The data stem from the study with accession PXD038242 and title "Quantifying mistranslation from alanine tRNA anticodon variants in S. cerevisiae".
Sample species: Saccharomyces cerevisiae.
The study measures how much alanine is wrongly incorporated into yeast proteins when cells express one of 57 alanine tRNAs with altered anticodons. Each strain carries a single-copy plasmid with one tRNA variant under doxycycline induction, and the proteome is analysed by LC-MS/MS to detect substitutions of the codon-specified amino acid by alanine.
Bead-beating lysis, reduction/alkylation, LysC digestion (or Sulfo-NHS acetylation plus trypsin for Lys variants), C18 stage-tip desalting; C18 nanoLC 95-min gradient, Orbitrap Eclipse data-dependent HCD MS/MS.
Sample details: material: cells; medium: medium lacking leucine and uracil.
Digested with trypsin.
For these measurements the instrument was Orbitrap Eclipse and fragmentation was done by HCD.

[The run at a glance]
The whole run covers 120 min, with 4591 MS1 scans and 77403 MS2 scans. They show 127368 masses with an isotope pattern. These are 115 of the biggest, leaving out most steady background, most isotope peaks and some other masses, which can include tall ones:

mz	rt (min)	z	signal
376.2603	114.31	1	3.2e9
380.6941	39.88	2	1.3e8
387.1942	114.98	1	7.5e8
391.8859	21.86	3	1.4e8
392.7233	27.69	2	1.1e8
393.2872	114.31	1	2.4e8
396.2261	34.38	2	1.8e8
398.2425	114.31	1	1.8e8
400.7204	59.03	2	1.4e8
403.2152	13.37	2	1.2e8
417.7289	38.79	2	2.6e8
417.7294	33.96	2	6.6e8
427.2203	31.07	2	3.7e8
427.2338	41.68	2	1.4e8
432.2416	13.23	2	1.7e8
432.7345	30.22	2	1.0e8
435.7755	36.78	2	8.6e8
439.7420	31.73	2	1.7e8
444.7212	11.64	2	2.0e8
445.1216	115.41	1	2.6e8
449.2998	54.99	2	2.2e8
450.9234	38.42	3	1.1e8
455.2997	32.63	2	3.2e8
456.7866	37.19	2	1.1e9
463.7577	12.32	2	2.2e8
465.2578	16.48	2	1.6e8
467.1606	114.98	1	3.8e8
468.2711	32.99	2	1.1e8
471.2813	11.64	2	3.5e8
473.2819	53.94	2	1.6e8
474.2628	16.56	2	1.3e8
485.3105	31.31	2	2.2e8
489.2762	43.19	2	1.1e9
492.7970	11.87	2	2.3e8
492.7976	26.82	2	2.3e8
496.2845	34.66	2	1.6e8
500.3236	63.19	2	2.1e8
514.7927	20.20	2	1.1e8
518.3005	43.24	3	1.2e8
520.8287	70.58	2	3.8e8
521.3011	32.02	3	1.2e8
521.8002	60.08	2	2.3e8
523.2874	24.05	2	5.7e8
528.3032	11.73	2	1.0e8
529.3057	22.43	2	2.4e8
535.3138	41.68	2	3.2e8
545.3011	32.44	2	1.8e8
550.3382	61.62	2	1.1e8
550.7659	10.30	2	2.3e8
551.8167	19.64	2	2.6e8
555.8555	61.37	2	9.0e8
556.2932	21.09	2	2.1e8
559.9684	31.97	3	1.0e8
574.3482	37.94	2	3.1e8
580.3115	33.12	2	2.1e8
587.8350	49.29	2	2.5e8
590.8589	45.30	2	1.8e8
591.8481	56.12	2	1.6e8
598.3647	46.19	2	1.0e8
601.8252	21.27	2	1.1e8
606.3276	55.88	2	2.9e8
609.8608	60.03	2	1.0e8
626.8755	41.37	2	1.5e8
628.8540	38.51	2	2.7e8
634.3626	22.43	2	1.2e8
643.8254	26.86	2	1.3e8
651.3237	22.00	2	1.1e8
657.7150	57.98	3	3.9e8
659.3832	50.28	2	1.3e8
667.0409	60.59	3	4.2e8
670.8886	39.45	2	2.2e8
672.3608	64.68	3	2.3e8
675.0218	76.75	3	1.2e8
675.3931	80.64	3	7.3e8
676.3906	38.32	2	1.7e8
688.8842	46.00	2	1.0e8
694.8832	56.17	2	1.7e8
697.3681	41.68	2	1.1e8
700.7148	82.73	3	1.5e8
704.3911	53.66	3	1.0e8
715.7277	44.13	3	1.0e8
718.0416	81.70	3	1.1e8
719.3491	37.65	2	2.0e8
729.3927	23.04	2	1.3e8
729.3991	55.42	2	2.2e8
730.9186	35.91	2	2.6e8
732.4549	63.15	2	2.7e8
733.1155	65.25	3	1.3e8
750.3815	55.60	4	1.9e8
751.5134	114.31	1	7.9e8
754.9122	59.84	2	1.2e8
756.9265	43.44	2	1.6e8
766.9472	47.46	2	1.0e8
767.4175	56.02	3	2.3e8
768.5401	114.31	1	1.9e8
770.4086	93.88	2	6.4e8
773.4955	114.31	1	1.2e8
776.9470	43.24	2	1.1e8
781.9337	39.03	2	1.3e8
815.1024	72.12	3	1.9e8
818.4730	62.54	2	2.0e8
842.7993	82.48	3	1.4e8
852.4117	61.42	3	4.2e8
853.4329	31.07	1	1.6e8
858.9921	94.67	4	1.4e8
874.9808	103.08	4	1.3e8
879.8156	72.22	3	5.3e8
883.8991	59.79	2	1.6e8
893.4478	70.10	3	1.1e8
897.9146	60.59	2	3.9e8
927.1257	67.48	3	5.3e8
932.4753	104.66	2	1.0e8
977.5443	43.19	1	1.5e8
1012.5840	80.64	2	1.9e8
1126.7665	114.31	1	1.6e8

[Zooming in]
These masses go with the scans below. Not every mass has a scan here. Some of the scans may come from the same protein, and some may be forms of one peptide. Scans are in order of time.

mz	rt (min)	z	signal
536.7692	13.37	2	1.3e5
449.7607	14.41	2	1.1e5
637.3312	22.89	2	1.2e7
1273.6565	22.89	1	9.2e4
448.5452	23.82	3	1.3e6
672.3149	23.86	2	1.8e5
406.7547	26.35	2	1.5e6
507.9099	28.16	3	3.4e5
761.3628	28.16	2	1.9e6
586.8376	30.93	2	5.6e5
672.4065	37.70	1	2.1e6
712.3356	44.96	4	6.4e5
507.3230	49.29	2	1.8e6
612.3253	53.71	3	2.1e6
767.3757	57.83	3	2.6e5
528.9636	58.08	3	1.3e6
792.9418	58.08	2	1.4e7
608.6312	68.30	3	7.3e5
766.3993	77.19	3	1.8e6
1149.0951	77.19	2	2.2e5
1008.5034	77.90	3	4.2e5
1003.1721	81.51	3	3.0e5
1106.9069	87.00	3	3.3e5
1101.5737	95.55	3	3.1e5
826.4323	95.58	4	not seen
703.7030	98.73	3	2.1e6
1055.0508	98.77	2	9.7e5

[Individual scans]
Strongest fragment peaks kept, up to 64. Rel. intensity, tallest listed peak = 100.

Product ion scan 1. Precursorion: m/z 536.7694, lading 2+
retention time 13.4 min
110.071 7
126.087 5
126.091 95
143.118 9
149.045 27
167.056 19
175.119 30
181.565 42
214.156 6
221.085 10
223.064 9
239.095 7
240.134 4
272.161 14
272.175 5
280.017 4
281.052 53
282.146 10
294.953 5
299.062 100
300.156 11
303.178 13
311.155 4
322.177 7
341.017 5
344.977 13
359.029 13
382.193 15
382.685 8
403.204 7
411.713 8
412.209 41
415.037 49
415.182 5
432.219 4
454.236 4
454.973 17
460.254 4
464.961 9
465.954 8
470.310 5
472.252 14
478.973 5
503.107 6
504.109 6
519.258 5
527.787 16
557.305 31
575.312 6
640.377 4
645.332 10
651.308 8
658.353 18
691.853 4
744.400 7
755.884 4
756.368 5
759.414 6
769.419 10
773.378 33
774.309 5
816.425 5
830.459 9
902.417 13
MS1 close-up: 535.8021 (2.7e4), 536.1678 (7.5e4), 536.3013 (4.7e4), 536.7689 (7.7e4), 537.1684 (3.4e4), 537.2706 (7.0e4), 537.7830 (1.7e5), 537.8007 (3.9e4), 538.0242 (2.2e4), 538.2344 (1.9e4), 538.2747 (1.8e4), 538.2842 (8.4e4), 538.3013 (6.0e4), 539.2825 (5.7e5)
Peak assignments:
y1 +R: 175.12
y2 +P: 272.18
y4 +ST: 460.25
y5 +P: 557.31
y6 +T: 658.35
y7 +D: 773.38
y8 +E: 902.42
b2 +K[+42.0106]E: 300.16
b3 +D: 415.18
b2-H2O: 282.15
a1: 143.12
a2: 272.16
Imm-K(ac)-NH3: 126.09
Leading candidate: K[+42.0106]EDTPSTPR
Assignment confidence: 0.98
From: Protein STB1 (STB1, P42845)

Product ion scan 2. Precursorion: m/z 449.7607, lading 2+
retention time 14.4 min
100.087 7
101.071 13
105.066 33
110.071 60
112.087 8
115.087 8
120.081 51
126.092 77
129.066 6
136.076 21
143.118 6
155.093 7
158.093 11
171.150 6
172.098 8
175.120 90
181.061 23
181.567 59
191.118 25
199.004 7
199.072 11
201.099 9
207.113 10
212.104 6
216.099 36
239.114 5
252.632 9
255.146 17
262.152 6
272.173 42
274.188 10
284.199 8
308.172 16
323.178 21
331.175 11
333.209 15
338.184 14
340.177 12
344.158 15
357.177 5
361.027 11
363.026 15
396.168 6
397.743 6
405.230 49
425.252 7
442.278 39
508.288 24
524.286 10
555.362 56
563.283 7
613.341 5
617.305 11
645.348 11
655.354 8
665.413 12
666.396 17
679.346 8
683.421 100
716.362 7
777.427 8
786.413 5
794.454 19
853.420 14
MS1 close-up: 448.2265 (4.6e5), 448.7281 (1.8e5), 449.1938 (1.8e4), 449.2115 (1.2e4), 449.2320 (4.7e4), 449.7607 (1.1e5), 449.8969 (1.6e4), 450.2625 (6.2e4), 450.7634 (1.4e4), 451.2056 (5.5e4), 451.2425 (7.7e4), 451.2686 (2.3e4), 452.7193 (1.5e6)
Peak assignments:
y1 +R: 175.12
y2 +P: 272.17
y3 +K[+42.0106]: 442.28
y4 +I: 555.36
y5 +Q: 683.42
b2 +SQ: 216.10
b3 +Q: 344.16
y1-NH3: 158.09
y2-NH3: 255.15
y3-NH3: 425.25
y5-NH3: 666.40
y6-NH3: 794.45
b2-NH3: 199.07
Imm-Q: 101.07
Imm-R-NH3: 112.09
Imm-K(ac)-NH3: 126.09
Imm-K(ac): 143.12
Leading candidate: SQQIK[+42.0106]PR
Assignment confidence: 0.99
From: Protein STB1 (STB1, P42845)

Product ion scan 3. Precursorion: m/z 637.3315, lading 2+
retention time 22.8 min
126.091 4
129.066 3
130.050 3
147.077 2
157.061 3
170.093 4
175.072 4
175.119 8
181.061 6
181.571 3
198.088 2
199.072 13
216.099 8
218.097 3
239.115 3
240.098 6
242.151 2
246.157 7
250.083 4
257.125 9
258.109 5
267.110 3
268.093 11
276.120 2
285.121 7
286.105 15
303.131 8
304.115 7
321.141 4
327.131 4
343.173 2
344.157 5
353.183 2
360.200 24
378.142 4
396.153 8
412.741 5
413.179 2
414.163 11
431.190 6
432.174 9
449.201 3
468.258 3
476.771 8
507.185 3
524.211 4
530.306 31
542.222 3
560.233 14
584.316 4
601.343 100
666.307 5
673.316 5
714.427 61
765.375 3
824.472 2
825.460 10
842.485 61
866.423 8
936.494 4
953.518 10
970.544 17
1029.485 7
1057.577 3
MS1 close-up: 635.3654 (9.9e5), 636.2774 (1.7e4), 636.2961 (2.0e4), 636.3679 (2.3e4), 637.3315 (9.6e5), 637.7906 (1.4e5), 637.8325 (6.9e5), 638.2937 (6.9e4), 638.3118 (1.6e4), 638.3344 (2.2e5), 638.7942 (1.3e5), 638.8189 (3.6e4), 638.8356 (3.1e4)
Peak assignments:
y1 +R: 175.12
y2 +A: 246.16
y3 +N: 360.20
y4 +K[+42.0106]: 530.31
y5 +A: 601.34
y6 +I: 714.43
y7 +Q: 842.49
y8 +Q: 970.54
y9 +S: 1057.58
b1 +[+42.0106]-S: 130.05
b3 +SS: 304.12
b4 +Q: 432.17
b5 +Q: 560.23
b6 +I: 673.32
y3-NH3: 343.17
y5-NH3: 584.32
y7-NH3: 825.46
y8-NH3: 953.52
b2-H2O: 199.07
b3-H2O: 286.11
b4-H2O: 414.16
b5-H2O: 542.22
a3: 276.12
int(SS-CO): 147.08
int(SS-H2O): 157.06
int(SS): 175.07
int(SQ-H2O): 198.09
int(SQ): 216.10
int(QI): 242.15
int(QQ): 257.13
int(SSQ-H2O): 285.12
int(SSQ): 303.13
int(SQQ): 344.16
int(SSQQ): 431.19
Imm-K(ac)-NH3: 126.09
Leading candidate: [+42.0106]-SSSQQIAK[+42.0106]NAR
Assignment confidence: 0.99
From: Gamma-glutamyl phosphate reductase (PRO2, P54885)
Likely also present: NMYTVSSTESR, charge 2, m/z 637.79; its peaks: y6 666.31, y7 765.38, y8 866.42, y9 1029.49

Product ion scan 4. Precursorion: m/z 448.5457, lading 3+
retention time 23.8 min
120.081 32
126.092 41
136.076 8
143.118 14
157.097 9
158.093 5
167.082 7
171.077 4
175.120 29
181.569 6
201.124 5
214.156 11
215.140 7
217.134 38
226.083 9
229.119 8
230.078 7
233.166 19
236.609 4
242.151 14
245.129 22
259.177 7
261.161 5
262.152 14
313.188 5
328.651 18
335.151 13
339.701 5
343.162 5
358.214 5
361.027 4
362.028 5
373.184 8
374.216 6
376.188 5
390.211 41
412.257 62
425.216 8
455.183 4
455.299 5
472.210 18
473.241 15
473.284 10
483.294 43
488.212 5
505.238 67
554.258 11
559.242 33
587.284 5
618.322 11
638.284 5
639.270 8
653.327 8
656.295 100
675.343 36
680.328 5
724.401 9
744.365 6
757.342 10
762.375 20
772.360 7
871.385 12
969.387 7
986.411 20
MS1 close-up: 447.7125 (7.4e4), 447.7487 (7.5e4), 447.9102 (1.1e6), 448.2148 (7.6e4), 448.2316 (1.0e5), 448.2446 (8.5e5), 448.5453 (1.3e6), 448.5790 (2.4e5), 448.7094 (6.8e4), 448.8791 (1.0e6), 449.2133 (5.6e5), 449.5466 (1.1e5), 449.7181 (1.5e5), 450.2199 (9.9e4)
Peak assignments:
y1 +R: 175.12
y2 +C[+57.0215]: 335.15
y3 +H: 472.21
y3++: 236.61
y4 +S: 559.24
y5 +P: 656.30
y5++: 328.65
y6 +T: 757.34
y7 +N: 871.39
y8 +D: 986.41
b2 +PF: 245.13
b3 +L: 358.21
b4 +D: 473.24
b5 +N: 587.28
b9++: 505.24
y1-NH3: 158.09
y3-NH3: 455.18
y5-H2O: 638.28
y5-NH3: 639.27
y8-NH3: 969.39
a2: 217.13
int(LD-CO): 201.12
int(LD): 229.12
int(DN): 230.08
int(FL-CO): 233.17
int(FL): 261.16
int(LDN): 343.16
int(FLD): 376.19
Imm-F: 120.08
Leading candidate: PFLDNTPSHC[+57.0215]R
Assignment confidence: 0.99
From: D-arabinono-1,4-lactone oxidase (ALO1, P54783)

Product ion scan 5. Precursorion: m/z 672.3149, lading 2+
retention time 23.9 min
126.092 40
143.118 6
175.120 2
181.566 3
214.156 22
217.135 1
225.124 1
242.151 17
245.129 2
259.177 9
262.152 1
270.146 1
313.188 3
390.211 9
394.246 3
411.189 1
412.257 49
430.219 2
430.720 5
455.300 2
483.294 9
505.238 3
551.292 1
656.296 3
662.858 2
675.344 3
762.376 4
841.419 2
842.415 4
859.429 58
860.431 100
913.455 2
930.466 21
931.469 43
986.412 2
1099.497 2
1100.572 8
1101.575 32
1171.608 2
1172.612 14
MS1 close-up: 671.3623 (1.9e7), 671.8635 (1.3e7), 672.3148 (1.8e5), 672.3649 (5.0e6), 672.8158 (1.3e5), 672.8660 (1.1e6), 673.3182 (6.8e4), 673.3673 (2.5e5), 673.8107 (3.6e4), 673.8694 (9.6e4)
Same neutral mass as scan 4, in a different charge state and at about the same time. Recurring here: that scan's b2, b9++, y1, y5 and y8.
Peak assignments:
y1 +R: 175.12
y5: 656.30
y8 +DNT: 986.41
y9 +L: 1099.50
b2 +PF: 245.13
b9++: 505.24
a2: 217.14
Leading candidate: PFLDNTPSHC[+57.0215]R
Assignment confidence: 0.50
From: D-arabinono-1,4-lactone oxidase (ALO1, P54783), if the peptide is right

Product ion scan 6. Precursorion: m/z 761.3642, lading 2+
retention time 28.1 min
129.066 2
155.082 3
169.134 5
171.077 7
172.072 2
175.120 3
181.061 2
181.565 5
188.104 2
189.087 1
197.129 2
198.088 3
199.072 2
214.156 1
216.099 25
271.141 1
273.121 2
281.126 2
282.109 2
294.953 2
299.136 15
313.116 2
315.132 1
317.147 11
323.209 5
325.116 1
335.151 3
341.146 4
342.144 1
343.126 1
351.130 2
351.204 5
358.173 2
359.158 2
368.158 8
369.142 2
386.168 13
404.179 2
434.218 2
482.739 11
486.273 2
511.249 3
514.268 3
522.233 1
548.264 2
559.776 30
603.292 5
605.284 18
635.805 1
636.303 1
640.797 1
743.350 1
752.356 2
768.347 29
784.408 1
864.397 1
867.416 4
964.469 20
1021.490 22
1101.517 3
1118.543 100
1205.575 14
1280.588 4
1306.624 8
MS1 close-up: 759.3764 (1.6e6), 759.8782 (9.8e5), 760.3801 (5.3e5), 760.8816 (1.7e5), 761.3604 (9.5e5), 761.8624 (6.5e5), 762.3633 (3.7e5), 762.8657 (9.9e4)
Peak assignments:
y1 +R: 175.12
y2 +C[+57.0215]: 335.15
y3 +V: 434.22
y4 +N: 548.26
y5 +G: 605.28
y6 +Y: 768.35
y7 +V: 867.42
y8 +P: 964.47
y8++: 482.74
y9 +G: 1021.49
y9++: 511.25
y10 +P: 1118.54
y10++: 559.78
y11 +S: 1205.58
y11++: 603.29
y12 +T: 1306.62
b2 +TN: 216.10
b3 +T: 317.15
b4 +S: 404.18
y10-NH3: 1101.52
b2-H2O: 198.09
b2-NH3: 199.07
b3-H2O: 299.14
b4-H2O: 386.17
a2: 188.10
prec-H2O++: 752.36
int(PG): 155.08
int(PV-CO): 169.13
int(TS-H2O): 171.08
int(GN): 172.07
int(TS): 189.09
int(PV): 197.13
int(GNV): 271.14
int(PGPV): 351.20
int(PGPVY): 514.27
Leading candidate: TNTSPGPVYGNVC[+57.0215]R
Assignment confidence: 0.99
From: D-arabinono-1,4-lactone oxidase (ALO1, P54783)

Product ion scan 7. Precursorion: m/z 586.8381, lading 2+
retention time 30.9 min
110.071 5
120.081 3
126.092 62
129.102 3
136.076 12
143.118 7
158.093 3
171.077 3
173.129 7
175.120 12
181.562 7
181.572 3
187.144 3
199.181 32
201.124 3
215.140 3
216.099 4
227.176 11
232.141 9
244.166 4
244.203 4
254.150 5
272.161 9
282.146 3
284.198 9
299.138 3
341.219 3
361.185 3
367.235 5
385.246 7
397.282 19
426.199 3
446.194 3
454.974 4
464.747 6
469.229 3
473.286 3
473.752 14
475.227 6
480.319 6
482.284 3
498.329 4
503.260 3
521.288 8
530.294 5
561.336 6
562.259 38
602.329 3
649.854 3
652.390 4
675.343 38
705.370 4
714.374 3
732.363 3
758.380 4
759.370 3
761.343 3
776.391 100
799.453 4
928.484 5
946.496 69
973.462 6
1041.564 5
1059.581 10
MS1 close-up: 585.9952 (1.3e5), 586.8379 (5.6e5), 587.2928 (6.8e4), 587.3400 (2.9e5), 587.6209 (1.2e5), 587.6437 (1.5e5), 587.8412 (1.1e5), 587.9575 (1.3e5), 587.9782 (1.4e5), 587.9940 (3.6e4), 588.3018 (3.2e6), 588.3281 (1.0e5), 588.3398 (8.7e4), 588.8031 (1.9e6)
Peak assignments:
y1 +R: 175.12
y2 +G: 232.14
y3 +E: 361.19
y4 +N: 475.23
y5 +S: 562.26
y6 +I: 675.34
y7 +T: 776.39
y8 +K[+42.0106]: 946.50
y8++: 473.75
y9 +L: 1059.58
y9++: 530.29
b2 +IL: 227.18
b3 +K[+42.0106]: 397.28
b4 +T: 498.33
y1-NH3: 158.09
y7-H2O: 758.38
y7-NH3: 759.37
y8-H2O: 928.48
y8-H2O++: 464.75
y9-H2O: 1041.56
y9-H2O++: 521.29
b4-H2O: 480.32
a2: 199.18
int(IS-CO): 173.13
int(TI-CO): 187.14
int(IS): 201.12
int(TI): 215.14
int(K[+42.0106]T-CO): 244.17
int(K[+42.0106]T-H2O): 254.15
int(K[+42.0106]T): 272.16
int(LK[+42.0106]): 284.20
int(LK[+42.0106]T-H2O): 367.24
int(LK[+42.0106]T): 385.25
Imm-K(ac)-NH3: 126.09
Imm-K(ac): 143.12
Leading candidate: ILK[+42.0106]TISNEGR
Assignment confidence: 0.99
From: Gamma-glutamyl phosphate reductase (PRO2, P54885)

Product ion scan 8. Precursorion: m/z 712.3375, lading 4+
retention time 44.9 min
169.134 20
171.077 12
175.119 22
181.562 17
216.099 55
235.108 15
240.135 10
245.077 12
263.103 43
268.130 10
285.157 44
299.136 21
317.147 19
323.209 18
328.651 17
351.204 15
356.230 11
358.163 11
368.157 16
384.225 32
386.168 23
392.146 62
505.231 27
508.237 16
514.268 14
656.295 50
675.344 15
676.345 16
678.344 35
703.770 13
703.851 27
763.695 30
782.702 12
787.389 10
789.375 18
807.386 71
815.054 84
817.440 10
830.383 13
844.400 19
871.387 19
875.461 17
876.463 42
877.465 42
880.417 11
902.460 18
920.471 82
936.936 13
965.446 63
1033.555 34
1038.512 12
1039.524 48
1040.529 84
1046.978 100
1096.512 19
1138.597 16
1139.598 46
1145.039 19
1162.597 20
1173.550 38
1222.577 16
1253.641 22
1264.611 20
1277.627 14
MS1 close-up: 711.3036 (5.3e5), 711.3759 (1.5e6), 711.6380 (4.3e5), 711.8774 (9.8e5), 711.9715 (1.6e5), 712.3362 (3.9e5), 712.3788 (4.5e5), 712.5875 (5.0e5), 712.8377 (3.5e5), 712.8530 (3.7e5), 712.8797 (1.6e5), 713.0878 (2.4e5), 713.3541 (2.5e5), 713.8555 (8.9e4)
Relative to scan 6, this peptide measures about 1324.61 Da heavier. Recurring here: scan 6's b2, b3 and y1. Shifted by that mass, divided by the ion's charge: scan 6's y8++ to 1145.04 (y19++ here), y9++ to 1173.55 (y20++ here).
Peak assignments:
y1 +R: 175.12
y5: 656.30
y5++: 328.65
y7 +NT: 871.39
y13++: 830.38
y15++ +NV: 936.94
y16++ +G: 965.45
y17++ +Y: 1046.98
y18++ +V: 1096.51
y19++ +P: 1145.04
y19+++: 763.70
y20++ +G: 1173.55
y20+++: 782.70
y21+++ +P: 815.05
b2 +TN: 216.10
b3 +T: 317.15
b3-H2O: 299.14
b4-H2O: 386.17
int(PGPV): 351.20
int(PGPVY): 514.27
Leading candidate: TNTSPGPVYGNVC[+57.0215]RPFLDNTPSHC[+57.0215]R
Assignment confidence: 0.99
From: D-arabinono-1,4-lactone oxidase (ALO1, P54783)

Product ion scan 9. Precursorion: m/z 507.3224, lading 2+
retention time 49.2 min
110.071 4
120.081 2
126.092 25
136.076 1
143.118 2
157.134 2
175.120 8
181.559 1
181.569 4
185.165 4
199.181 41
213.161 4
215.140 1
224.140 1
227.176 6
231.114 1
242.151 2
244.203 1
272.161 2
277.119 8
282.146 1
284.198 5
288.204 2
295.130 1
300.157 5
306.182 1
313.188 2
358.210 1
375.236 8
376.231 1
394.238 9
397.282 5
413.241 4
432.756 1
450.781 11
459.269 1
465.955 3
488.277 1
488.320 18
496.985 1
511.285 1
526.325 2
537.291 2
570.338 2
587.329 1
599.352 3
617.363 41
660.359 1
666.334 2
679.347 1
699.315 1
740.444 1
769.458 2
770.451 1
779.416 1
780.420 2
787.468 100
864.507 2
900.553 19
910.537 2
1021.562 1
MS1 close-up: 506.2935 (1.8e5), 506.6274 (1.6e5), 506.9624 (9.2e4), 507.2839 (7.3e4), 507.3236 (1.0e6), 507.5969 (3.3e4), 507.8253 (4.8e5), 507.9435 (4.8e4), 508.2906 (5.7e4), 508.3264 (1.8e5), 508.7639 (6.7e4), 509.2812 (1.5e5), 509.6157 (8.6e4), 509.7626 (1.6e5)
Peak assignments:
y1 +R: 175.12
y2 +I: 288.20
y3 +S: 375.24
y4 +L: 488.32
y5 +E: 617.36
y6 +K[+42.0106]: 787.47
y6++: 394.24
y7 +I: 900.55
y7++: 450.78
b2 +II: 227.18
b3 +K[+42.0106]: 397.28
b4 +E: 526.33
y3-NH3: 358.21
y5-H2O: 599.35
y6-H2O: 769.46
a2: 199.18
int(K[+42.0106]E-CO): 272.16
int(K[+42.0106]E-H2O): 282.15
int(IK[+42.0106]): 284.20
int(K[+42.0106]E): 300.16
int(IK[+42.0106]E): 413.24
Imm-K(ac)-NH3: 126.09
Imm-K(ac): 143.12
Leading candidate: IIK[+42.0106]ELSIR
Assignment confidence: 0.99
From: Actin-related protein 7 (ARP7, Q12406)

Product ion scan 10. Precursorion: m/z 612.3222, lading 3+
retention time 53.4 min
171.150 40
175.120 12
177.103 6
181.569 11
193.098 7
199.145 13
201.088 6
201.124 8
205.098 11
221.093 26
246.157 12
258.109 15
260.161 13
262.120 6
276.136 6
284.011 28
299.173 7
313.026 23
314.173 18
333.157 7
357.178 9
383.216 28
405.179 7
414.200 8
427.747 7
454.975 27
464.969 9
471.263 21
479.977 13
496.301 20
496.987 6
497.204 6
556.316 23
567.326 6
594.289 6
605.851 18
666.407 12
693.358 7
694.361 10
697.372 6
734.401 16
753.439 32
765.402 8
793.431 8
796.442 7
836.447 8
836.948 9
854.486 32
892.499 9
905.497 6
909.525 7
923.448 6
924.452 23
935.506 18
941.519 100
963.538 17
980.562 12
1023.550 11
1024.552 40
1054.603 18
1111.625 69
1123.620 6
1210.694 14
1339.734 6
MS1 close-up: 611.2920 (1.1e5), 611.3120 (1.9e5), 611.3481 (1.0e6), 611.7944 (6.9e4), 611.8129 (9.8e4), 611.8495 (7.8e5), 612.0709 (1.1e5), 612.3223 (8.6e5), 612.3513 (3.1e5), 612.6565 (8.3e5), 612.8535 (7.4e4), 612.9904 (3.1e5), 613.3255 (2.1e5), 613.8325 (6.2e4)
Peak assignments:
y1 +R: 175.12
y2 +A: 246.16
y3 +H: 383.22
y4 +I: 496.30
y5 +K[+42.0106]: 666.41
y6 +S: 753.44
y7 +T: 854.49
y7++: 427.75
y8 +S: 941.52
y8++: 471.26
y9 +I: 1054.60
y10 +G: 1111.63
y10++: 556.32
y11 +V: 1210.69
y11++: 605.85
y12 +E: 1339.73
y14++ +GA: 734.40
y16++ +GF: 836.45
b2 +YG: 221.09
y13-NH3++: 697.37
a2: 193.10
int(GF-CO): 177.10
int(AE): 201.09
int(IS): 201.12
int(GF): 205.10
int(GAE): 258.11
int(GFG): 262.12
int(FGA): 276.14
int(GFGA): 333.16
int(GAEV): 357.18
int(FGAE): 405.18
y16++ isotope: 836.95
Leading candidate: YGFGAEVGISTSK[+42.0106]IHAR
Assignment confidence: 0.99
From: Gamma-glutamyl phosphate reductase (PRO2, P54885)

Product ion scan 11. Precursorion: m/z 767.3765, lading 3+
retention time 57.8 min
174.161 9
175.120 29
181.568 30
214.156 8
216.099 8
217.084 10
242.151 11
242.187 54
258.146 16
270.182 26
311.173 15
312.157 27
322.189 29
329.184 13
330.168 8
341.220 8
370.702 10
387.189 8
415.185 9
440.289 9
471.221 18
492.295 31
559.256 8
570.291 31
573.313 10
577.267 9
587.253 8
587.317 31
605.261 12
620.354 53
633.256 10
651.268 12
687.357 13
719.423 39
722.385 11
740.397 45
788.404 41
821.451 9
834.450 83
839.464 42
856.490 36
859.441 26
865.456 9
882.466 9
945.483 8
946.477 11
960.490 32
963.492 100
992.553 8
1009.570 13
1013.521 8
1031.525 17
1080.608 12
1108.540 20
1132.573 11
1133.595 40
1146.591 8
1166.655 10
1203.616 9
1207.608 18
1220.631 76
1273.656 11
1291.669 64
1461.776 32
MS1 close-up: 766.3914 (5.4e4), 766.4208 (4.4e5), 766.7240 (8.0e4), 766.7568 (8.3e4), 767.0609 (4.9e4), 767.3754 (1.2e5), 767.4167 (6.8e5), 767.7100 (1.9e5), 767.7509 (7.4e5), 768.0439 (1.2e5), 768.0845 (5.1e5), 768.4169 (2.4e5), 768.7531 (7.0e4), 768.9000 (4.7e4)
Peak assignments:
y1 +R: 175.12
y4 +NNK[+42.0106]: 573.31
y5 +N: 687.36
y6 +T: 788.40
y7 +A: 859.44
y8 +T: 960.49
y9 +A: 1031.53
y10 +T: 1132.57
b2 +DT: 217.08
b3 +L: 330.17
y9-H2O: 1013.52
b3-H2O: 312.16
Leading candidate: DTLFSLSSDTTTATATNNNK[+42.0106]R
Assignment confidence: 0.99
From: Uncharacterized membrane protein YCR061W (YCR061W, P25639)

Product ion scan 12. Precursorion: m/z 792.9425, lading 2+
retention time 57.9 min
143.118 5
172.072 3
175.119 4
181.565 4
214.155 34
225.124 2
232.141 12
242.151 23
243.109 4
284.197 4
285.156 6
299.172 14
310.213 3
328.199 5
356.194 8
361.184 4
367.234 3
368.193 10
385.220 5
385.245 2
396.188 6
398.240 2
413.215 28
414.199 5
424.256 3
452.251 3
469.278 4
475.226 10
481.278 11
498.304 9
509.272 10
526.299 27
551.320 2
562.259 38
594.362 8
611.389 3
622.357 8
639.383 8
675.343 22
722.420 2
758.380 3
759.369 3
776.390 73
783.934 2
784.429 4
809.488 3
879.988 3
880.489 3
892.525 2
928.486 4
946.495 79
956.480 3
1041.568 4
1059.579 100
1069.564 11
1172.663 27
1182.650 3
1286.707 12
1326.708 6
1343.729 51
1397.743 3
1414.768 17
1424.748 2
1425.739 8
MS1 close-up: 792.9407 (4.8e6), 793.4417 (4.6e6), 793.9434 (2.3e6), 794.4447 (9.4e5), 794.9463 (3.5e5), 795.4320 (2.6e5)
Compared with scan 7, the neutral mass is about 412.21 Da heavier. Shared peaks include scan 7's y2, y3, y4, y5, y6, y7, y8 and y9. Moved by the same mass: scan 7's b2 to 639.38 (b6 here), b3 to 809.49 (b7 here).
Peak assignments:
y1 +R: 175.12
y2 +G: 232.14
y3 +E: 361.18
y4 +N: 475.23
y5 +S: 562.26
y6 +I: 675.34
y7 +T: 776.39
y8 +K[+42.0106]: 946.50
y9 +L: 1059.58
y10 +I: 1172.66
y11 +N: 1286.71
y12 +G: 1343.73
y13 +A: 1414.77
b2 +K[+42.0106]A: 242.15
b3 +G: 299.17
b4 +N: 413.22
b5 +I: 526.30
b6 +L: 639.38
b7 +K[+42.0106]: 809.49
y7-H2O: 758.38
y7-NH3: 759.37
y8-H2O: 928.49
y9-H2O: 1041.57
y12-NH3: 1326.71
y13-NH3: 1397.74
b2-NH3: 225.12
b4-NH3: 396.19
b5-NH3: 509.27
b6-NH3: 622.36
b8-H2O: 892.53
a1: 143.12
a2: 214.16
a4: 385.22
a5: 498.30
a6: 611.39
prec-H2O++: 783.93
prec-NH3++: 784.43
int(GN): 172.07
int(AGN): 243.11
int(LK[+42.0106]): 284.20
int(GNI): 285.16
int(AGNI): 356.19
int(LK[+42.0106]T-H2O): 367.23
int(LK[+42.0106]T): 385.25
int(GNIL): 398.24
Leading candidate: K[+42.0106]AGNILK[+42.0106]TISNEGR
Assignment confidence: 0.90
From: Gamma-glutamyl phosphate reductase (PRO2, P54885)

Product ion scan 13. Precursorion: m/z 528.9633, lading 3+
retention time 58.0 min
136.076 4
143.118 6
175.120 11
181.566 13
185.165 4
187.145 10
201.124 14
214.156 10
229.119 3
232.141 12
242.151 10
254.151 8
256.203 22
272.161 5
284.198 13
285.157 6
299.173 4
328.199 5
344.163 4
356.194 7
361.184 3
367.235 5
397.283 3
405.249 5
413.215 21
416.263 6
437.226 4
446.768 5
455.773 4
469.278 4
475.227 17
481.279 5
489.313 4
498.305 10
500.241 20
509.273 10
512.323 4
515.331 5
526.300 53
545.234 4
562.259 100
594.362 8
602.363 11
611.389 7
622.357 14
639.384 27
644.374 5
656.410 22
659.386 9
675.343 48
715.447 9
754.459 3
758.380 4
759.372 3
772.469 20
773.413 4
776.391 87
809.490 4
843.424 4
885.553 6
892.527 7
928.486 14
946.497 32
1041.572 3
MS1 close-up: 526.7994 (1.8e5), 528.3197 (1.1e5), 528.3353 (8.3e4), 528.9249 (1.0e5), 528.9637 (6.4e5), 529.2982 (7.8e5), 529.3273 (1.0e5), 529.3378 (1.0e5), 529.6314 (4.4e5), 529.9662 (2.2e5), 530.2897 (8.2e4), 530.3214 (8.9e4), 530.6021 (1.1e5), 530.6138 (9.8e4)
The same neutral mass as scan 12, in a different charge state and at about the same time. Shared peaks include that scan's y1, y2, y3, y4, y5, y6, y7 and y8.
Peak assignments:
y1 +R: 175.12
y2 +G: 232.14
y3 +E: 361.18
y4 +N: 475.23
y5 +S: 562.26
y6 +I: 675.34
y7 +T: 776.39
y8 +K[+42.0106]: 946.50
b2 +K[+42.0106]A: 242.15
b3 +G: 299.17
b4 +N: 413.22
b5 +I: 526.30
b6 +L: 639.38
b7 +K[+42.0106]: 809.49
b7++: 405.25
b8++ +T: 455.77
y5-NH3: 545.23
y7-H2O: 758.38
y7-NH3: 759.37
y8-H2O: 928.49
y9-H2O: 1041.57
b5-NH3: 509.27
b6-NH3: 622.36
b8-H2O: 892.53
b8-H2O++: 446.77
a1: 143.12
a2: 214.16
a5: 498.31
a6: 611.39
int(IS): 201.12
int(K[+42.0106]T-H2O): 254.15
int(LK[+42.0106]-CO): 256.20
int(K[+42.0106]T): 272.16
int(LK[+42.0106]): 284.20
int(GNI): 285.16
int(AGNI): 356.19
int(ILK[+42.0106]): 397.28
Leading candidate: K[+42.0106]AGNILK[+42.0106]TISNEGR
Assignment confidence: 0.85
From: Gamma-glutamyl phosphate reductase (PRO2, P54885)

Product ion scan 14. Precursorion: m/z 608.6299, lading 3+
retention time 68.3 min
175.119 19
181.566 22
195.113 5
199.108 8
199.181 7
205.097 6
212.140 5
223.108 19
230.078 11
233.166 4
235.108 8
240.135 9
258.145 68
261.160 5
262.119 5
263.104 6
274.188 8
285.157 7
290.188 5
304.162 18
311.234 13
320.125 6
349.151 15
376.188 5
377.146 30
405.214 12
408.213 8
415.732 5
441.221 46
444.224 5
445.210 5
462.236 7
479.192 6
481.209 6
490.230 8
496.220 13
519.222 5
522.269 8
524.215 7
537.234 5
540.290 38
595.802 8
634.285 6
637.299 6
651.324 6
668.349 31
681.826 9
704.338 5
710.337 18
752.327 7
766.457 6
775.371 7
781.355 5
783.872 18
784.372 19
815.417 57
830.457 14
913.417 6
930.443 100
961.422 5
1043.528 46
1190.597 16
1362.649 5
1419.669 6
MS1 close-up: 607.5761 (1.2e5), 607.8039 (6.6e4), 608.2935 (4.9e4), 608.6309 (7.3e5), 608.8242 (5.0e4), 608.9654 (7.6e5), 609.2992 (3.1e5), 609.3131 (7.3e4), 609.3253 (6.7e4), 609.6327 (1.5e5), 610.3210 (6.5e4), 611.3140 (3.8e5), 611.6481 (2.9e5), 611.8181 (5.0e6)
Peak assignments:
y1 +R: 175.12
y2 +E: 304.16
y3 +H: 441.22
y4 +V: 540.29
y5 +Q: 668.35
y6 +F: 815.42
y6++: 408.21
y7 +D: 930.44
y8 +L: 1043.53
y8++: 522.27
y9 +F: 1190.60
y9++: 595.80
y11 +GD: 1362.65
y11++: 681.83
y12 +G: 1419.67
y12++: 710.34
y13++ +F: 783.87
b2 +SK[+42.0106]: 258.15
b3 +F: 405.21
b4 +G: 462.24
b6 +GD: 634.29
b7 +F: 781.36
y5-NH3: 651.32
y7-NH3: 913.42
b2-H2O: 240.14
b4-H2O: 444.22
b4-NH3: 445.21
b4-NH3++: 223.11
int(FG): 205.10
int(GGD): 230.08
int(FL-CO): 233.17
int(DF-CO): 235.11
int(FL): 261.16
int(FGG): 262.12
int(DF): 263.10
int(GDF): 320.13
int(DFL): 376.19
int(FGGD): 377.15
int(DFQV): 490.23
y13++ isotope: 784.37
Leading candidate: SK[+42.0106]FGGDFLDFQVHER
Assignment confidence: 0.70
Other possibilities: [+42.0106]-SKFGGDFLDFQVHER (prob. 0.25)
Same sequence; the site is what is uncertain.
From: Actin-related protein 7 (ARP7, Q12406)

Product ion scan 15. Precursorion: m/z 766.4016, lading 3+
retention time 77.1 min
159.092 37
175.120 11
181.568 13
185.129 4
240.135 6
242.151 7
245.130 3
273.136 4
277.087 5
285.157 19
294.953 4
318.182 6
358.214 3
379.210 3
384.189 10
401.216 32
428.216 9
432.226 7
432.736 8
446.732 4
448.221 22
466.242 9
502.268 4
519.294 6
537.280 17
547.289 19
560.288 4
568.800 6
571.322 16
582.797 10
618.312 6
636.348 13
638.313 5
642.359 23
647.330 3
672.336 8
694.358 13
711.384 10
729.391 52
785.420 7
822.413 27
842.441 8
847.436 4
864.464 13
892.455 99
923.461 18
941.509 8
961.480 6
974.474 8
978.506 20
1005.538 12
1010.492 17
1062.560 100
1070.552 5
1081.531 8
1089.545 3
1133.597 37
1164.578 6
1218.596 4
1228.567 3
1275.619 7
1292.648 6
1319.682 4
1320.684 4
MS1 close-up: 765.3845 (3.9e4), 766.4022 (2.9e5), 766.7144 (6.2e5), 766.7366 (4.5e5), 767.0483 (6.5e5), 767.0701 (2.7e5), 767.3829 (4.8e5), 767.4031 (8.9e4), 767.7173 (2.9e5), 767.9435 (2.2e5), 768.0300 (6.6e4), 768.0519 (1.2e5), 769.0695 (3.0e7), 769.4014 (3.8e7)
Peak assignments:
y1 +R: 175.12
y3 +PE: 401.22
y4 +K[+42.0106]: 571.32
y5 +A: 642.36
y6 +S: 729.39
y7 +Y: 892.46
y7++: 446.73
y8 +I: 1005.54
y9 +G: 1062.56
y10 +A: 1133.60
y11 +W: 1319.68
b2 +K[+42.0106]N: 285.16
b3 +Y: 448.22
b4 +V: 547.29
b5 +F: 694.36
b6 +K[+42.0106]: 864.46
b6++: 432.74
b7 +N: 978.51
b8 +W: 1164.58
b8++: 582.80
b9++ +A: 618.31
b10 +G: 1292.65
y3-NH3: 384.19
y6-H2O: 711.38
b6-NH3: 847.44
b7-NH3: 961.48
b9-NH3: 1218.60
b10-NH3: 1275.62
b10-NH3++: 638.31
a4: 519.29
int(AK[+42.0106]): 242.15
int(FK[+42.0106]): 318.18
int(FK[+42.0106]N): 432.23
Imm-W: 159.09
y11 isotope: 1320.68
Leading candidate: K[+42.0106]NYVFK[+42.0106]NWAGIYSAK[+42.0106]PER
Assignment confidence: 0.85
From: D-arabinono-1,4-lactone oxidase (ALO1, P54783)

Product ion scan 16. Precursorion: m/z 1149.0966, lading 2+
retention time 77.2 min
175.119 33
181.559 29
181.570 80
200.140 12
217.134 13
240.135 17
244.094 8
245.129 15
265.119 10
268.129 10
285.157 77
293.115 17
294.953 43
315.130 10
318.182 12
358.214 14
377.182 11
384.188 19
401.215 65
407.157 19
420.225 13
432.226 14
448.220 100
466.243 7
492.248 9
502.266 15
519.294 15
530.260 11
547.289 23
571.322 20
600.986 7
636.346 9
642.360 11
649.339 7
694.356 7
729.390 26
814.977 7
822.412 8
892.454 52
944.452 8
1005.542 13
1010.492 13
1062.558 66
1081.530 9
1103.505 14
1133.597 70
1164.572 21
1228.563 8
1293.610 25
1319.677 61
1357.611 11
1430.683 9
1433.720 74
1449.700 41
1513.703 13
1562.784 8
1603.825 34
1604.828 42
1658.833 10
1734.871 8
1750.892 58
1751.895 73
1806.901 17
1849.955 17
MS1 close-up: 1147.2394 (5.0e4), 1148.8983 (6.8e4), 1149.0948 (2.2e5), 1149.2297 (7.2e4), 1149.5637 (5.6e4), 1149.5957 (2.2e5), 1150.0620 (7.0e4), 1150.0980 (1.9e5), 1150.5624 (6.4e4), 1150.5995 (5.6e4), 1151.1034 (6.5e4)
Same neutral mass as scan 15, at another charge and at about the same time. Shared peaks include that scan's y4, y5, y6, y7, y8, y9, y10 and y11.
Peak assignments:
y1 +R: 175.12
y3 +PE: 401.22
y4 +K[+42.0106]: 571.32
y5 +A: 642.36
y6 +S: 729.39
y7 +Y: 892.45
y8 +I: 1005.54
y9 +G: 1062.56
y10 +A: 1133.60
y11 +W: 1319.68
y12 +N: 1433.72
y13 +K[+42.0106]: 1603.83
y14 +F: 1750.89
y15 +V: 1849.96
b2 +K[+42.0106]N: 285.16
b3 +Y: 448.22
b4 +V: 547.29
b5 +F: 694.36
y3-NH3: 384.19
b2-NH3: 268.13
b4-NH3: 530.26
a3: 420.23
a4: 519.29
int(FK[+42.0106]): 318.18
int(NYV): 377.18
int(FK[+42.0106]N): 432.23
int(YSAK[+42.0106]): 492.25
y13 isotope: 1604.83
y14 isotope: 1751.90
Leading candidate: K[+42.0106]NYVFK[+42.0106]NWAGIYSAK[+42.0106]PER
Assignment confidence: 0.90
From: D-arabinono-1,4-lactone oxidase (ALO1, P54783)

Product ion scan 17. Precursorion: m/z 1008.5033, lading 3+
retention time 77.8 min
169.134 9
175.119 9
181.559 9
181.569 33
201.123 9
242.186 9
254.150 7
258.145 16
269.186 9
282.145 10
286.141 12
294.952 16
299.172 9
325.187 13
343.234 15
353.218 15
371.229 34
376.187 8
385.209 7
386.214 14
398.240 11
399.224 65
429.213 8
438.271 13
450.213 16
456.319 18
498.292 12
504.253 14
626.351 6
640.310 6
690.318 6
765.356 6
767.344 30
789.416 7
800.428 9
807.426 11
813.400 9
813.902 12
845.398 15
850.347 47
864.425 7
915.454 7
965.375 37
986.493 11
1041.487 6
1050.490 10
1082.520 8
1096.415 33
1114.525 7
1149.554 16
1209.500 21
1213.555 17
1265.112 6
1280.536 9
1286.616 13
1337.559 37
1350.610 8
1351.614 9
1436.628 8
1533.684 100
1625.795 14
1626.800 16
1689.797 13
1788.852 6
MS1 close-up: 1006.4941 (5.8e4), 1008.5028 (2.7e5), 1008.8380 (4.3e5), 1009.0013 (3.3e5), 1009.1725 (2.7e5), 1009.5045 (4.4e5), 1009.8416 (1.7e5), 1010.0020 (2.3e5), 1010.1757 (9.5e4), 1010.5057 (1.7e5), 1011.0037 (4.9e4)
Peak assignments:
y1 +R: 175.12
y4 +AGM[+15.9949]: 450.21
y7 +TVD: 765.36
y8 +V: 864.43
y10 +AD: 1050.49
y11 +Y: 1213.56
y12 +H: 1350.61
y15 +PEL: 1689.80
y15++: 845.40
y19++: 1114.53
b3 +LDK[+42.0106]: 399.22
b4 +V: 498.29
b5 +Q: 626.35
y4-CH4SO: 386.21
y8-CH4SO: 800.43
y9-CH4SO: 915.45
y10-CH4SO: 986.49
y11-CH4SO: 1149.55
y12-CH4SO: 1286.62
y15-CH4SO: 1625.80
y15-CH4SO++: 813.40
y16-CH4SO: 1788.85
y19-CH4SO++: 1082.52
a2: 201.12
a3: 371.23
int(ADV): 286.14
int(FVE): 376.19
int(DK[+42.0106]V): 385.21
int(K[+42.0106]VQ): 398.24
int(PELHY): 640.31
y15-CH4SO++ isotope: 813.90
y12 isotope: 1351.61
y15-CH4SO isotope: 1626.80
Leading candidate: LDK[+42.0106]VQK[+42.0106]FVEYPELHYADVTVDAGM[+15.9949]R
Assignment confidence: 0.85
From: D-arabinono-1,4-lactone oxidase (ALO1, P54783)

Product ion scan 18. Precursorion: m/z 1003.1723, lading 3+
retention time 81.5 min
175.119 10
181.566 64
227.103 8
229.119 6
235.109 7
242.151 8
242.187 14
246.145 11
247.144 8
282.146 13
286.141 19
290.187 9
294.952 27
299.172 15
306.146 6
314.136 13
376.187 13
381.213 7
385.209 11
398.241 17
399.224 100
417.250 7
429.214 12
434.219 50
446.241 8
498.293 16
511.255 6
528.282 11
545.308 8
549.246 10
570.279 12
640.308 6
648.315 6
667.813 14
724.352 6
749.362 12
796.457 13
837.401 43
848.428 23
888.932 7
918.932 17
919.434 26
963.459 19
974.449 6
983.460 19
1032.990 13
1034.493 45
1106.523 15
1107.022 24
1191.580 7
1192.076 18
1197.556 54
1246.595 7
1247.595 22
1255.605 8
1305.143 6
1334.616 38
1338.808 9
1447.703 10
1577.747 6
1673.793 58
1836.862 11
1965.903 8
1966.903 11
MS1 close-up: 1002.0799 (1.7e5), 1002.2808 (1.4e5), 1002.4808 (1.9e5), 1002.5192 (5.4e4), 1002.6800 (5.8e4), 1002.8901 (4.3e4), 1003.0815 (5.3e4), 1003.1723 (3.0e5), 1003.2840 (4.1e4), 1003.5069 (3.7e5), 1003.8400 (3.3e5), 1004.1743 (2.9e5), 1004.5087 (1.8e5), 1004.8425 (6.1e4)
Compared with scan 17, this peptide measures about 15.99 Da lighter. Shared peaks include scan 17's b3, b4 and y1. Moved by the same mass: scan 17's y4 to 434.22, y7 to 749.36, y8 to 848.43, y10 to 1034.49, y11 to 1197.56.
Peak assignments:
y1 +R: 175.12
y4 +AGM: 434.22
y5 +D: 549.25
y6 +V: 648.32
y7 +T: 749.36
y8 +V: 848.43
y9 +D: 963.46
y10 +A: 1034.49
y11 +Y: 1197.56
y12 +H: 1334.62
y12++: 667.81
y13 +L: 1447.70
y13++: 724.35
y15 +PE: 1673.79
y15++: 837.40
y16 +Y: 1836.86
y16++: 918.93
y17 +E: 1965.90
y17++: 983.46
y18++ +V: 1032.99
y19++ +F: 1106.52
y20++ +K[+42.0106]: 1191.58
y21++ +Q: 1255.61
y22++ +V: 1305.14
b2 +LD: 229.12
b3 +K[+42.0106]: 399.22
b4 +V: 498.29
b6 +QK[+42.0106]: 796.46
y17-H2O++: 974.45
y21-H2O++: 1246.60
b3-H2O: 381.21
int(PE): 227.10
int(YA): 235.11
int(FV): 247.14
int(DK[+42.0106]): 286.14
int(QK[+42.0106]): 299.17
int(FVE): 376.19
int(DK[+42.0106]V): 385.21
int(K[+42.0106]VQ): 398.24
int(K[+42.0106]FV): 417.25
int(QK[+42.0106]F): 446.24
int(VQK[+42.0106]F): 545.31
int(PELHY): 640.31
y16++ isotope: 919.43
y19++ isotope: 1107.02
y20++ isotope: 1192.08
y17 isotope: 1966.90
Leading candidate: LDK[+42.0106]VQK[+42.0106]FVEYPELHYADVTVDAGMR
Assignment confidence: 0.90
From: D-arabinono-1,4-lactone oxidase (ALO1, P54783)

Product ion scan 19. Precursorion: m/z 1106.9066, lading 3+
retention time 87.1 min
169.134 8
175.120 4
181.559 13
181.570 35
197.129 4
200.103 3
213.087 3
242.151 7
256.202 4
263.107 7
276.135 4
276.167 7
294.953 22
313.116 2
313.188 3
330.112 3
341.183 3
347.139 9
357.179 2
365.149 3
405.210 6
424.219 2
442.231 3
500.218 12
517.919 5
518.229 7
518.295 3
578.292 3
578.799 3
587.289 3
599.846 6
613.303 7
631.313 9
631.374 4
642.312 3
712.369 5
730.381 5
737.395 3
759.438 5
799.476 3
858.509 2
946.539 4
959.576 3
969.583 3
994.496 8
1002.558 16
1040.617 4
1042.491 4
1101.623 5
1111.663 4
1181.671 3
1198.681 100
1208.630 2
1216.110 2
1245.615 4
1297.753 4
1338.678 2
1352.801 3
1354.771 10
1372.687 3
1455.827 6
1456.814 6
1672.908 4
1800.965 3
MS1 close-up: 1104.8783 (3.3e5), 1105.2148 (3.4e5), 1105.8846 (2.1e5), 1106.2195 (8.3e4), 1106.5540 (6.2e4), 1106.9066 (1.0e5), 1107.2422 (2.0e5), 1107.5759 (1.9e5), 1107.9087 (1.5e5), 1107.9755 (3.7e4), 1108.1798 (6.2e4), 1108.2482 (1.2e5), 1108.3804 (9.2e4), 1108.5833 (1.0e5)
Peak assignments:
y1 +R: 175.12
y2 +T: 276.17
y3 +E: 405.21
y4 +I: 518.30
y5 +L: 631.37
y6 +Q: 759.44
y7 +V: 858.51
y9 +GS: 1002.56
y10 +V: 1101.62
y11 +P: 1198.68
y11++: 599.85
y12 +V: 1297.75
y13 +G: 1354.77
y14 +T: 1455.83
b4: 518.23
b5 +I: 631.31
b6 +V: 730.38
b10++: 587.29
b12 +AQ: 1372.69
b2-CH4SO: 213.09
b3-H2O: 330.11
b4-H2O: 500.22
b5-H2O: 613.30
b6-H2O: 712.37
b6-NH3++: 357.18
b9-H2O: 1042.49
b10-H2O++: 578.29
int(VP-CO): 169.13
int(VP): 197.13
int(AQ): 200.10
int(AK[+42.0106]): 242.15
int(QF): 276.14
int(IAQ): 313.19
int(PVGS): 341.18
int(IVND): 442.23
b10-H2O++ isotope: 578.80
Leading candidate: EM[+15.9949]AK[+42.0106]IVNDTIAQFQSETGVPVGSVQLIETR
Assignment confidence: 0.99
From: Gamma-glutamyl phosphate reductase (PRO2, P54885)

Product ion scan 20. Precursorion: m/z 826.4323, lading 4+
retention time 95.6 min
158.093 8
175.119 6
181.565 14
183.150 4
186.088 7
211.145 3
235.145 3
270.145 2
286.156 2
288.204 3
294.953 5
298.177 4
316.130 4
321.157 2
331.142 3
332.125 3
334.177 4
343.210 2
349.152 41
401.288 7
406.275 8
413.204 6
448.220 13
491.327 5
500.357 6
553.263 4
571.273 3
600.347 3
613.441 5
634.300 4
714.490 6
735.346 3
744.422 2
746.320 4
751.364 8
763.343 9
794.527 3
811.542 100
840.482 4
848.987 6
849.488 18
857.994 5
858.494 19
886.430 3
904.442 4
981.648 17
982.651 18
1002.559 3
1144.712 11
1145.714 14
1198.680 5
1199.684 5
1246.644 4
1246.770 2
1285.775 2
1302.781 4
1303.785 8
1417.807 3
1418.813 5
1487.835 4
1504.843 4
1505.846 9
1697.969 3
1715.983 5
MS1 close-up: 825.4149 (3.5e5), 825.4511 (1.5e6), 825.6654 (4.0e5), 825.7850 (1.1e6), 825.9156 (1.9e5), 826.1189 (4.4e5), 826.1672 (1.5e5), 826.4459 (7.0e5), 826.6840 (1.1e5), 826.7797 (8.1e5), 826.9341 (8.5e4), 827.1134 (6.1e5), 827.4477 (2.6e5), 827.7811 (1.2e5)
Relative to scan 19, the neutral mass is about 16.00 Da lighter. The peaks in common include that scan's y1, y7, y9 and y11.
Peak assignments:
y1 +R: 175.12
y7: 858.49
y9 +GS: 1002.56
y11 +PV: 1198.68
b3 +EMA: 332.13
y1-NH3: 158.09
y11 isotope: 1199.68
Leading candidate: EMAK[+42.0106]IVNDTIAQFQSETGVPVGSVQLIETR
Assignment confidence: 0.50
Other possibilities: [+42.0106]-EMAKIVNDTIAQFQSETGVPVGSVQLIETR (prob. 0.05)
Same sequence; the site is what is uncertain.
From: Gamma-glutamyl phosphate reductase (PRO2, P54885), if the peptide is right

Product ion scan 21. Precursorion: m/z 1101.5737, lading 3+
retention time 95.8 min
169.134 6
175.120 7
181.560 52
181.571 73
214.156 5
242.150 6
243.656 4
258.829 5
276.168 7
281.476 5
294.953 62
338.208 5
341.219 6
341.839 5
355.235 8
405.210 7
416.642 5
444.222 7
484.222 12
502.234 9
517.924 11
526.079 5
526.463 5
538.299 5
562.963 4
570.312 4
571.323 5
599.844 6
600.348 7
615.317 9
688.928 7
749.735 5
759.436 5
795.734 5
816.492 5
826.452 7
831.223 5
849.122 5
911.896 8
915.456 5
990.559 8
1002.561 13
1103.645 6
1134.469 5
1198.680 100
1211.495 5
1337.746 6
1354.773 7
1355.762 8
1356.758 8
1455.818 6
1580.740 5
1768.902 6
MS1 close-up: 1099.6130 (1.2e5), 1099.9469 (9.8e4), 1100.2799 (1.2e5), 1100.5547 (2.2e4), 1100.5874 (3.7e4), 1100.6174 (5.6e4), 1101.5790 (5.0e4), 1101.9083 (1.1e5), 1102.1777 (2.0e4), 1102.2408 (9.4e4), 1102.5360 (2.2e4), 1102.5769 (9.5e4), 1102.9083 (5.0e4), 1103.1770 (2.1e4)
Compared with scan 19, the neutral mass is about 16.00 Da lighter. Recurring here: scan 19's y2, y3, y6, y9, y11, y11++, y13 and y14. Moved by the same mass: that scan's b4 to 502.23, b5 to 615.32.
Peak assignments:
y1 +R: 175.12
y2 +T: 276.17
y3 +E: 405.21
y6 +QLI: 759.44
y9 +GSV: 1002.56
y11 +PV: 1198.68
y11++: 599.84
y13 +GV: 1354.77
y14 +T: 1455.82
b4: 502.23
b5 +I: 615.32
y13-NH3: 1337.75
b4-H2O: 484.22
int(VQL): 341.22
int(AK[+42.0106]I): 355.24
y11++ isotope: 600.35
Leading candidate: EMAK[+42.0106]IVNDTIAQFQSETGVPVGSVQLIETR
Assignment confidence: 0.85
Other possibilities: [+42.0106]-EMAKIVNDTIAQFQSETGVPVGSVQLIETR (prob. 0.05)
Same sequence; the site is what is uncertain.
From: Gamma-glutamyl phosphate reductase (PRO2, P54885)

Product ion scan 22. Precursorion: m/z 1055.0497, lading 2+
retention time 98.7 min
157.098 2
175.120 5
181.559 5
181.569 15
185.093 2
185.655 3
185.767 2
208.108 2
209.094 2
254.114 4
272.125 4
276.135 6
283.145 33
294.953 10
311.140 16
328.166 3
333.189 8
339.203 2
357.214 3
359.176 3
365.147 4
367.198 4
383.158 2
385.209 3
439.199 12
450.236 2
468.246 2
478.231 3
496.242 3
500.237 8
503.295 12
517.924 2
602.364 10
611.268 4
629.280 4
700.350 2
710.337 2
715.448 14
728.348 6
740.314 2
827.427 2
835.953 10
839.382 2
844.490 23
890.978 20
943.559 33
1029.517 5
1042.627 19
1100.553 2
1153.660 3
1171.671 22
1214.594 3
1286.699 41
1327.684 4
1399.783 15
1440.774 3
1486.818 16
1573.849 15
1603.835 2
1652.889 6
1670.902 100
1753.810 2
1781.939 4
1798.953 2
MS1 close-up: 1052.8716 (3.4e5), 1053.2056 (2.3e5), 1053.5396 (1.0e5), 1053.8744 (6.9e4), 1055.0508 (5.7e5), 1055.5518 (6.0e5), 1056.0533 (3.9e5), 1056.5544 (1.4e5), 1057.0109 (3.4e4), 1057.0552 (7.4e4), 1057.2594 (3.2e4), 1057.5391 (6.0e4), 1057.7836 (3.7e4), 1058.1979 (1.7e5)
Peak assignments:
y1 +R: 175.12
y3 +SA: 333.19
y4 +K[+42.0106]: 503.30
y5 +V: 602.36
y6 +L: 715.45
y7 +E: 844.49
y8 +V: 943.56
y9 +V: 1042.63
y10 +E: 1171.67
y11 +D: 1286.70
y12 +I: 1399.78
y13 +S: 1486.82
y14 +S: 1573.85
y15 +P: 1670.90
y15++: 835.95
y16 +Q: 1798.95
b2 +YF: 311.14
b3 +Q: 439.20
y10-H2O: 1153.66
y15-H2O: 1652.89
y16-NH3: 1781.94
y16-H2O++: 890.98
a2: 283.15
int(PS-CO): 157.10
int(PS): 185.09
int(PSS-H2O): 254.11
int(PSS): 272.13
int(FQ): 276.14
int(VK[+42.0106]S-H2O): 339.20
int(VK[+42.0106]S): 357.21
int(PSSI): 385.21
int(PSSID): 500.24
int(PSSIDE): 629.28
Leading candidate: YFQPSSIDEVVELVK[+42.0106]SAR
Assignment confidence: 0.99
From: D-arabinono-1,4-lactone oxidase (ALO1, P54783)

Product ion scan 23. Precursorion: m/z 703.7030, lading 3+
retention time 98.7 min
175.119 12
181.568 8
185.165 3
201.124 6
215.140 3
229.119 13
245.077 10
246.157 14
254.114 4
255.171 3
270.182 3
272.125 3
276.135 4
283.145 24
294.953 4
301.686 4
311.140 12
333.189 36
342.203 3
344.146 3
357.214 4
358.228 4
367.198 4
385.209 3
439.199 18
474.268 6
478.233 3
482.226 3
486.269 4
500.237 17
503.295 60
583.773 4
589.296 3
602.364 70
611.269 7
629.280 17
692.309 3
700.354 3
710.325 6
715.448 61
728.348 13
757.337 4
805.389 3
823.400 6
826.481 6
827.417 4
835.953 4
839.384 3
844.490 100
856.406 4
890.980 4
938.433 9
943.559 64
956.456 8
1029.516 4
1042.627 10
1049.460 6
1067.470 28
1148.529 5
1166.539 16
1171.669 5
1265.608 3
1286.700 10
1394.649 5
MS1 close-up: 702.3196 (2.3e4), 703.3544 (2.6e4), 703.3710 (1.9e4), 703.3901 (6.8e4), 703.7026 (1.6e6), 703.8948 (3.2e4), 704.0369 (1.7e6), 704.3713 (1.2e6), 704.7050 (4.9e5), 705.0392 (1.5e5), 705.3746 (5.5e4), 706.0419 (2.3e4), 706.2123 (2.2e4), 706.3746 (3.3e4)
Same neutral mass as scan 22, in a different charge state and at about the same time. Recurring here: that scan's y5, y6, y7, y8, y9, y10, y11 and y15++.
Peak assignments:
y1 +R: 175.12
y2 +A: 246.16
y3 +S: 333.19
y4 +K[+42.0106]: 503.30
y5 +V: 602.36
y5++: 301.69
y6 +L: 715.45
y6++: 358.23
y7 +E: 844.49
y8 +V: 943.56
y9 +V: 1042.63
y10 +E: 1171.67
y11 +D: 1286.70
y15++: 835.95
b2 +YF: 311.14
b3 +Q: 439.20
b7: 823.40
b8 +D: 938.43
b9 +E: 1067.47
b10 +V: 1166.54
b11 +V: 1265.61
b12 +E: 1394.65
y4-NH3: 486.27
y7-H2O: 826.48
y16-H2O++: 890.98
b6-H2O: 692.31
b7-H2O: 805.39
b9-H2O: 1049.46
b10-H2O: 1148.53
a2: 283.15
int(SI): 201.12
int(ID): 229.12
int(DE): 245.08
int(PSS-H2O): 254.11
int(VK[+42.0106]): 270.18
int(PSS): 272.13
int(FQ): 276.14
int(VEL): 342.20
int(DEV): 344.15
int(VK[+42.0106]S): 357.21
int(PSSI): 385.21
int(PSSID): 500.24
int(PSSIDE): 629.28
Leading candidate: YFQPSSIDEVVELVK[+42.0106]SAR
Assignment confidence: 0.99
From: D-arabinono-1,4-lactone oxidase (ALO1, P54783)

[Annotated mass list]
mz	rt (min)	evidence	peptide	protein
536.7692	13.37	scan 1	K[+42.0106]EDTPSTPR	STB1
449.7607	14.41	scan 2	SQQIK[+42.0106]PR	STB1
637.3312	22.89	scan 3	[+42.0106]-SSSQQIAK[+42.0106]NAR	PRO2
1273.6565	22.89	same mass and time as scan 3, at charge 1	[+42.0106]-SSSQQIAK[+42.0106]NAR	PRO2
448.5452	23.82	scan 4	PFLDNTPSHC[+57.0215]R	ALO1
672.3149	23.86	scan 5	PFLDNTPSHC[+57.0215]R (uncertain)	ALO1, if the peptide is right
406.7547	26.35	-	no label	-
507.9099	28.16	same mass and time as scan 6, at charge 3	TNTSPGPVYGNVC[+57.0215]R	ALO1
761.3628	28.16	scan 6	TNTSPGPVYGNVC[+57.0215]R	ALO1
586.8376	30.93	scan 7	ILK[+42.0106]TISNEGR	PRO2
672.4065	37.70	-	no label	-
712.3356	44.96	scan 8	TNTSPGPVYGNVC[+57.0215]RPFLDNTPSHC[+57.0215]R	ALO1
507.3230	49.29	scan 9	IIK[+42.0106]ELSIR	ARP7
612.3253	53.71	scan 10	YGFGAEVGISTSK[+42.0106]IHAR	PRO2
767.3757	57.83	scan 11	DTLFSLSSDTTTATATNNNK[+42.0106]R	YCR061W
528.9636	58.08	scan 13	K[+42.0106]AGNILK[+42.0106]TISNEGR	PRO2
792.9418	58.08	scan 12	K[+42.0106]AGNILK[+42.0106]TISNEGR	PRO2
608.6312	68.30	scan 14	SK[+42.0106]FGGDFLDFQVHER (site uncertain)	ARP7
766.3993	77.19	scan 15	K[+42.0106]NYVFK[+42.0106]NWAGIYSAK[+42.0106]PER	ALO1
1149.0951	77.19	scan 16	K[+42.0106]NYVFK[+42.0106]NWAGIYSAK[+42.0106]PER	ALO1
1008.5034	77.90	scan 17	LDK[+42.0106]VQK[+42.0106]FVEYPELHYADVTVDAGM[+15.9949]R	ALO1
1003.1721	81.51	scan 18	LDK[+42.0106]VQK[+42.0106]FVEYPELHYADVTVDAGMR	ALO1
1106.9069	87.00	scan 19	EM[+15.9949]AK[+42.0106]IVNDTIAQFQSETGVPVGSVQLIETR	PRO2
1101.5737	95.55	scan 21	EMAK[+42.0106]IVNDTIAQFQSETGVPVGSVQLIETR (site uncertain)	PRO2
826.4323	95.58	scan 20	EMAK[+42.0106]IVNDTIAQFQSETGVPVGSVQLIETR (uncertain)	PRO2, if the peptide is right
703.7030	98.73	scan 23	YFQPSSIDEVVELVK[+42.0106]SAR	ALO1
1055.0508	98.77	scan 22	YFQPSSIDEVVELVK[+42.0106]SAR	ALO1

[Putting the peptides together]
- Scans 1 and 2: 2 peptides of Protein STB1 (STB1, P42845). These scans cover residues 112-127 of its 420 residues.
- Scans 3, 7, 10, 12, 13, 19 and 21: 5 peptides of Gamma-glutamyl phosphate reductase (PRO2, P54885). These scans cover residues 2-26, 157-186 and 394-410 of its 456 residues. Scan 20 may belong here too.
- Scans 4, 6, 8, 15, 16, 17, 18, 22 and 23: 6 peptides of D-arabinono-1,4-lactone oxidase (ALO1, P54783). These scans cover residues 8-43, 74-98 and 375-399 of its 526 residues. Scan 5 may belong here too.
- Scans 9 and 14: 2 peptides of Actin-related protein 7 (ARP7, Q12406). These scans cover residues 182-196 and 408-415 of its 477 residues.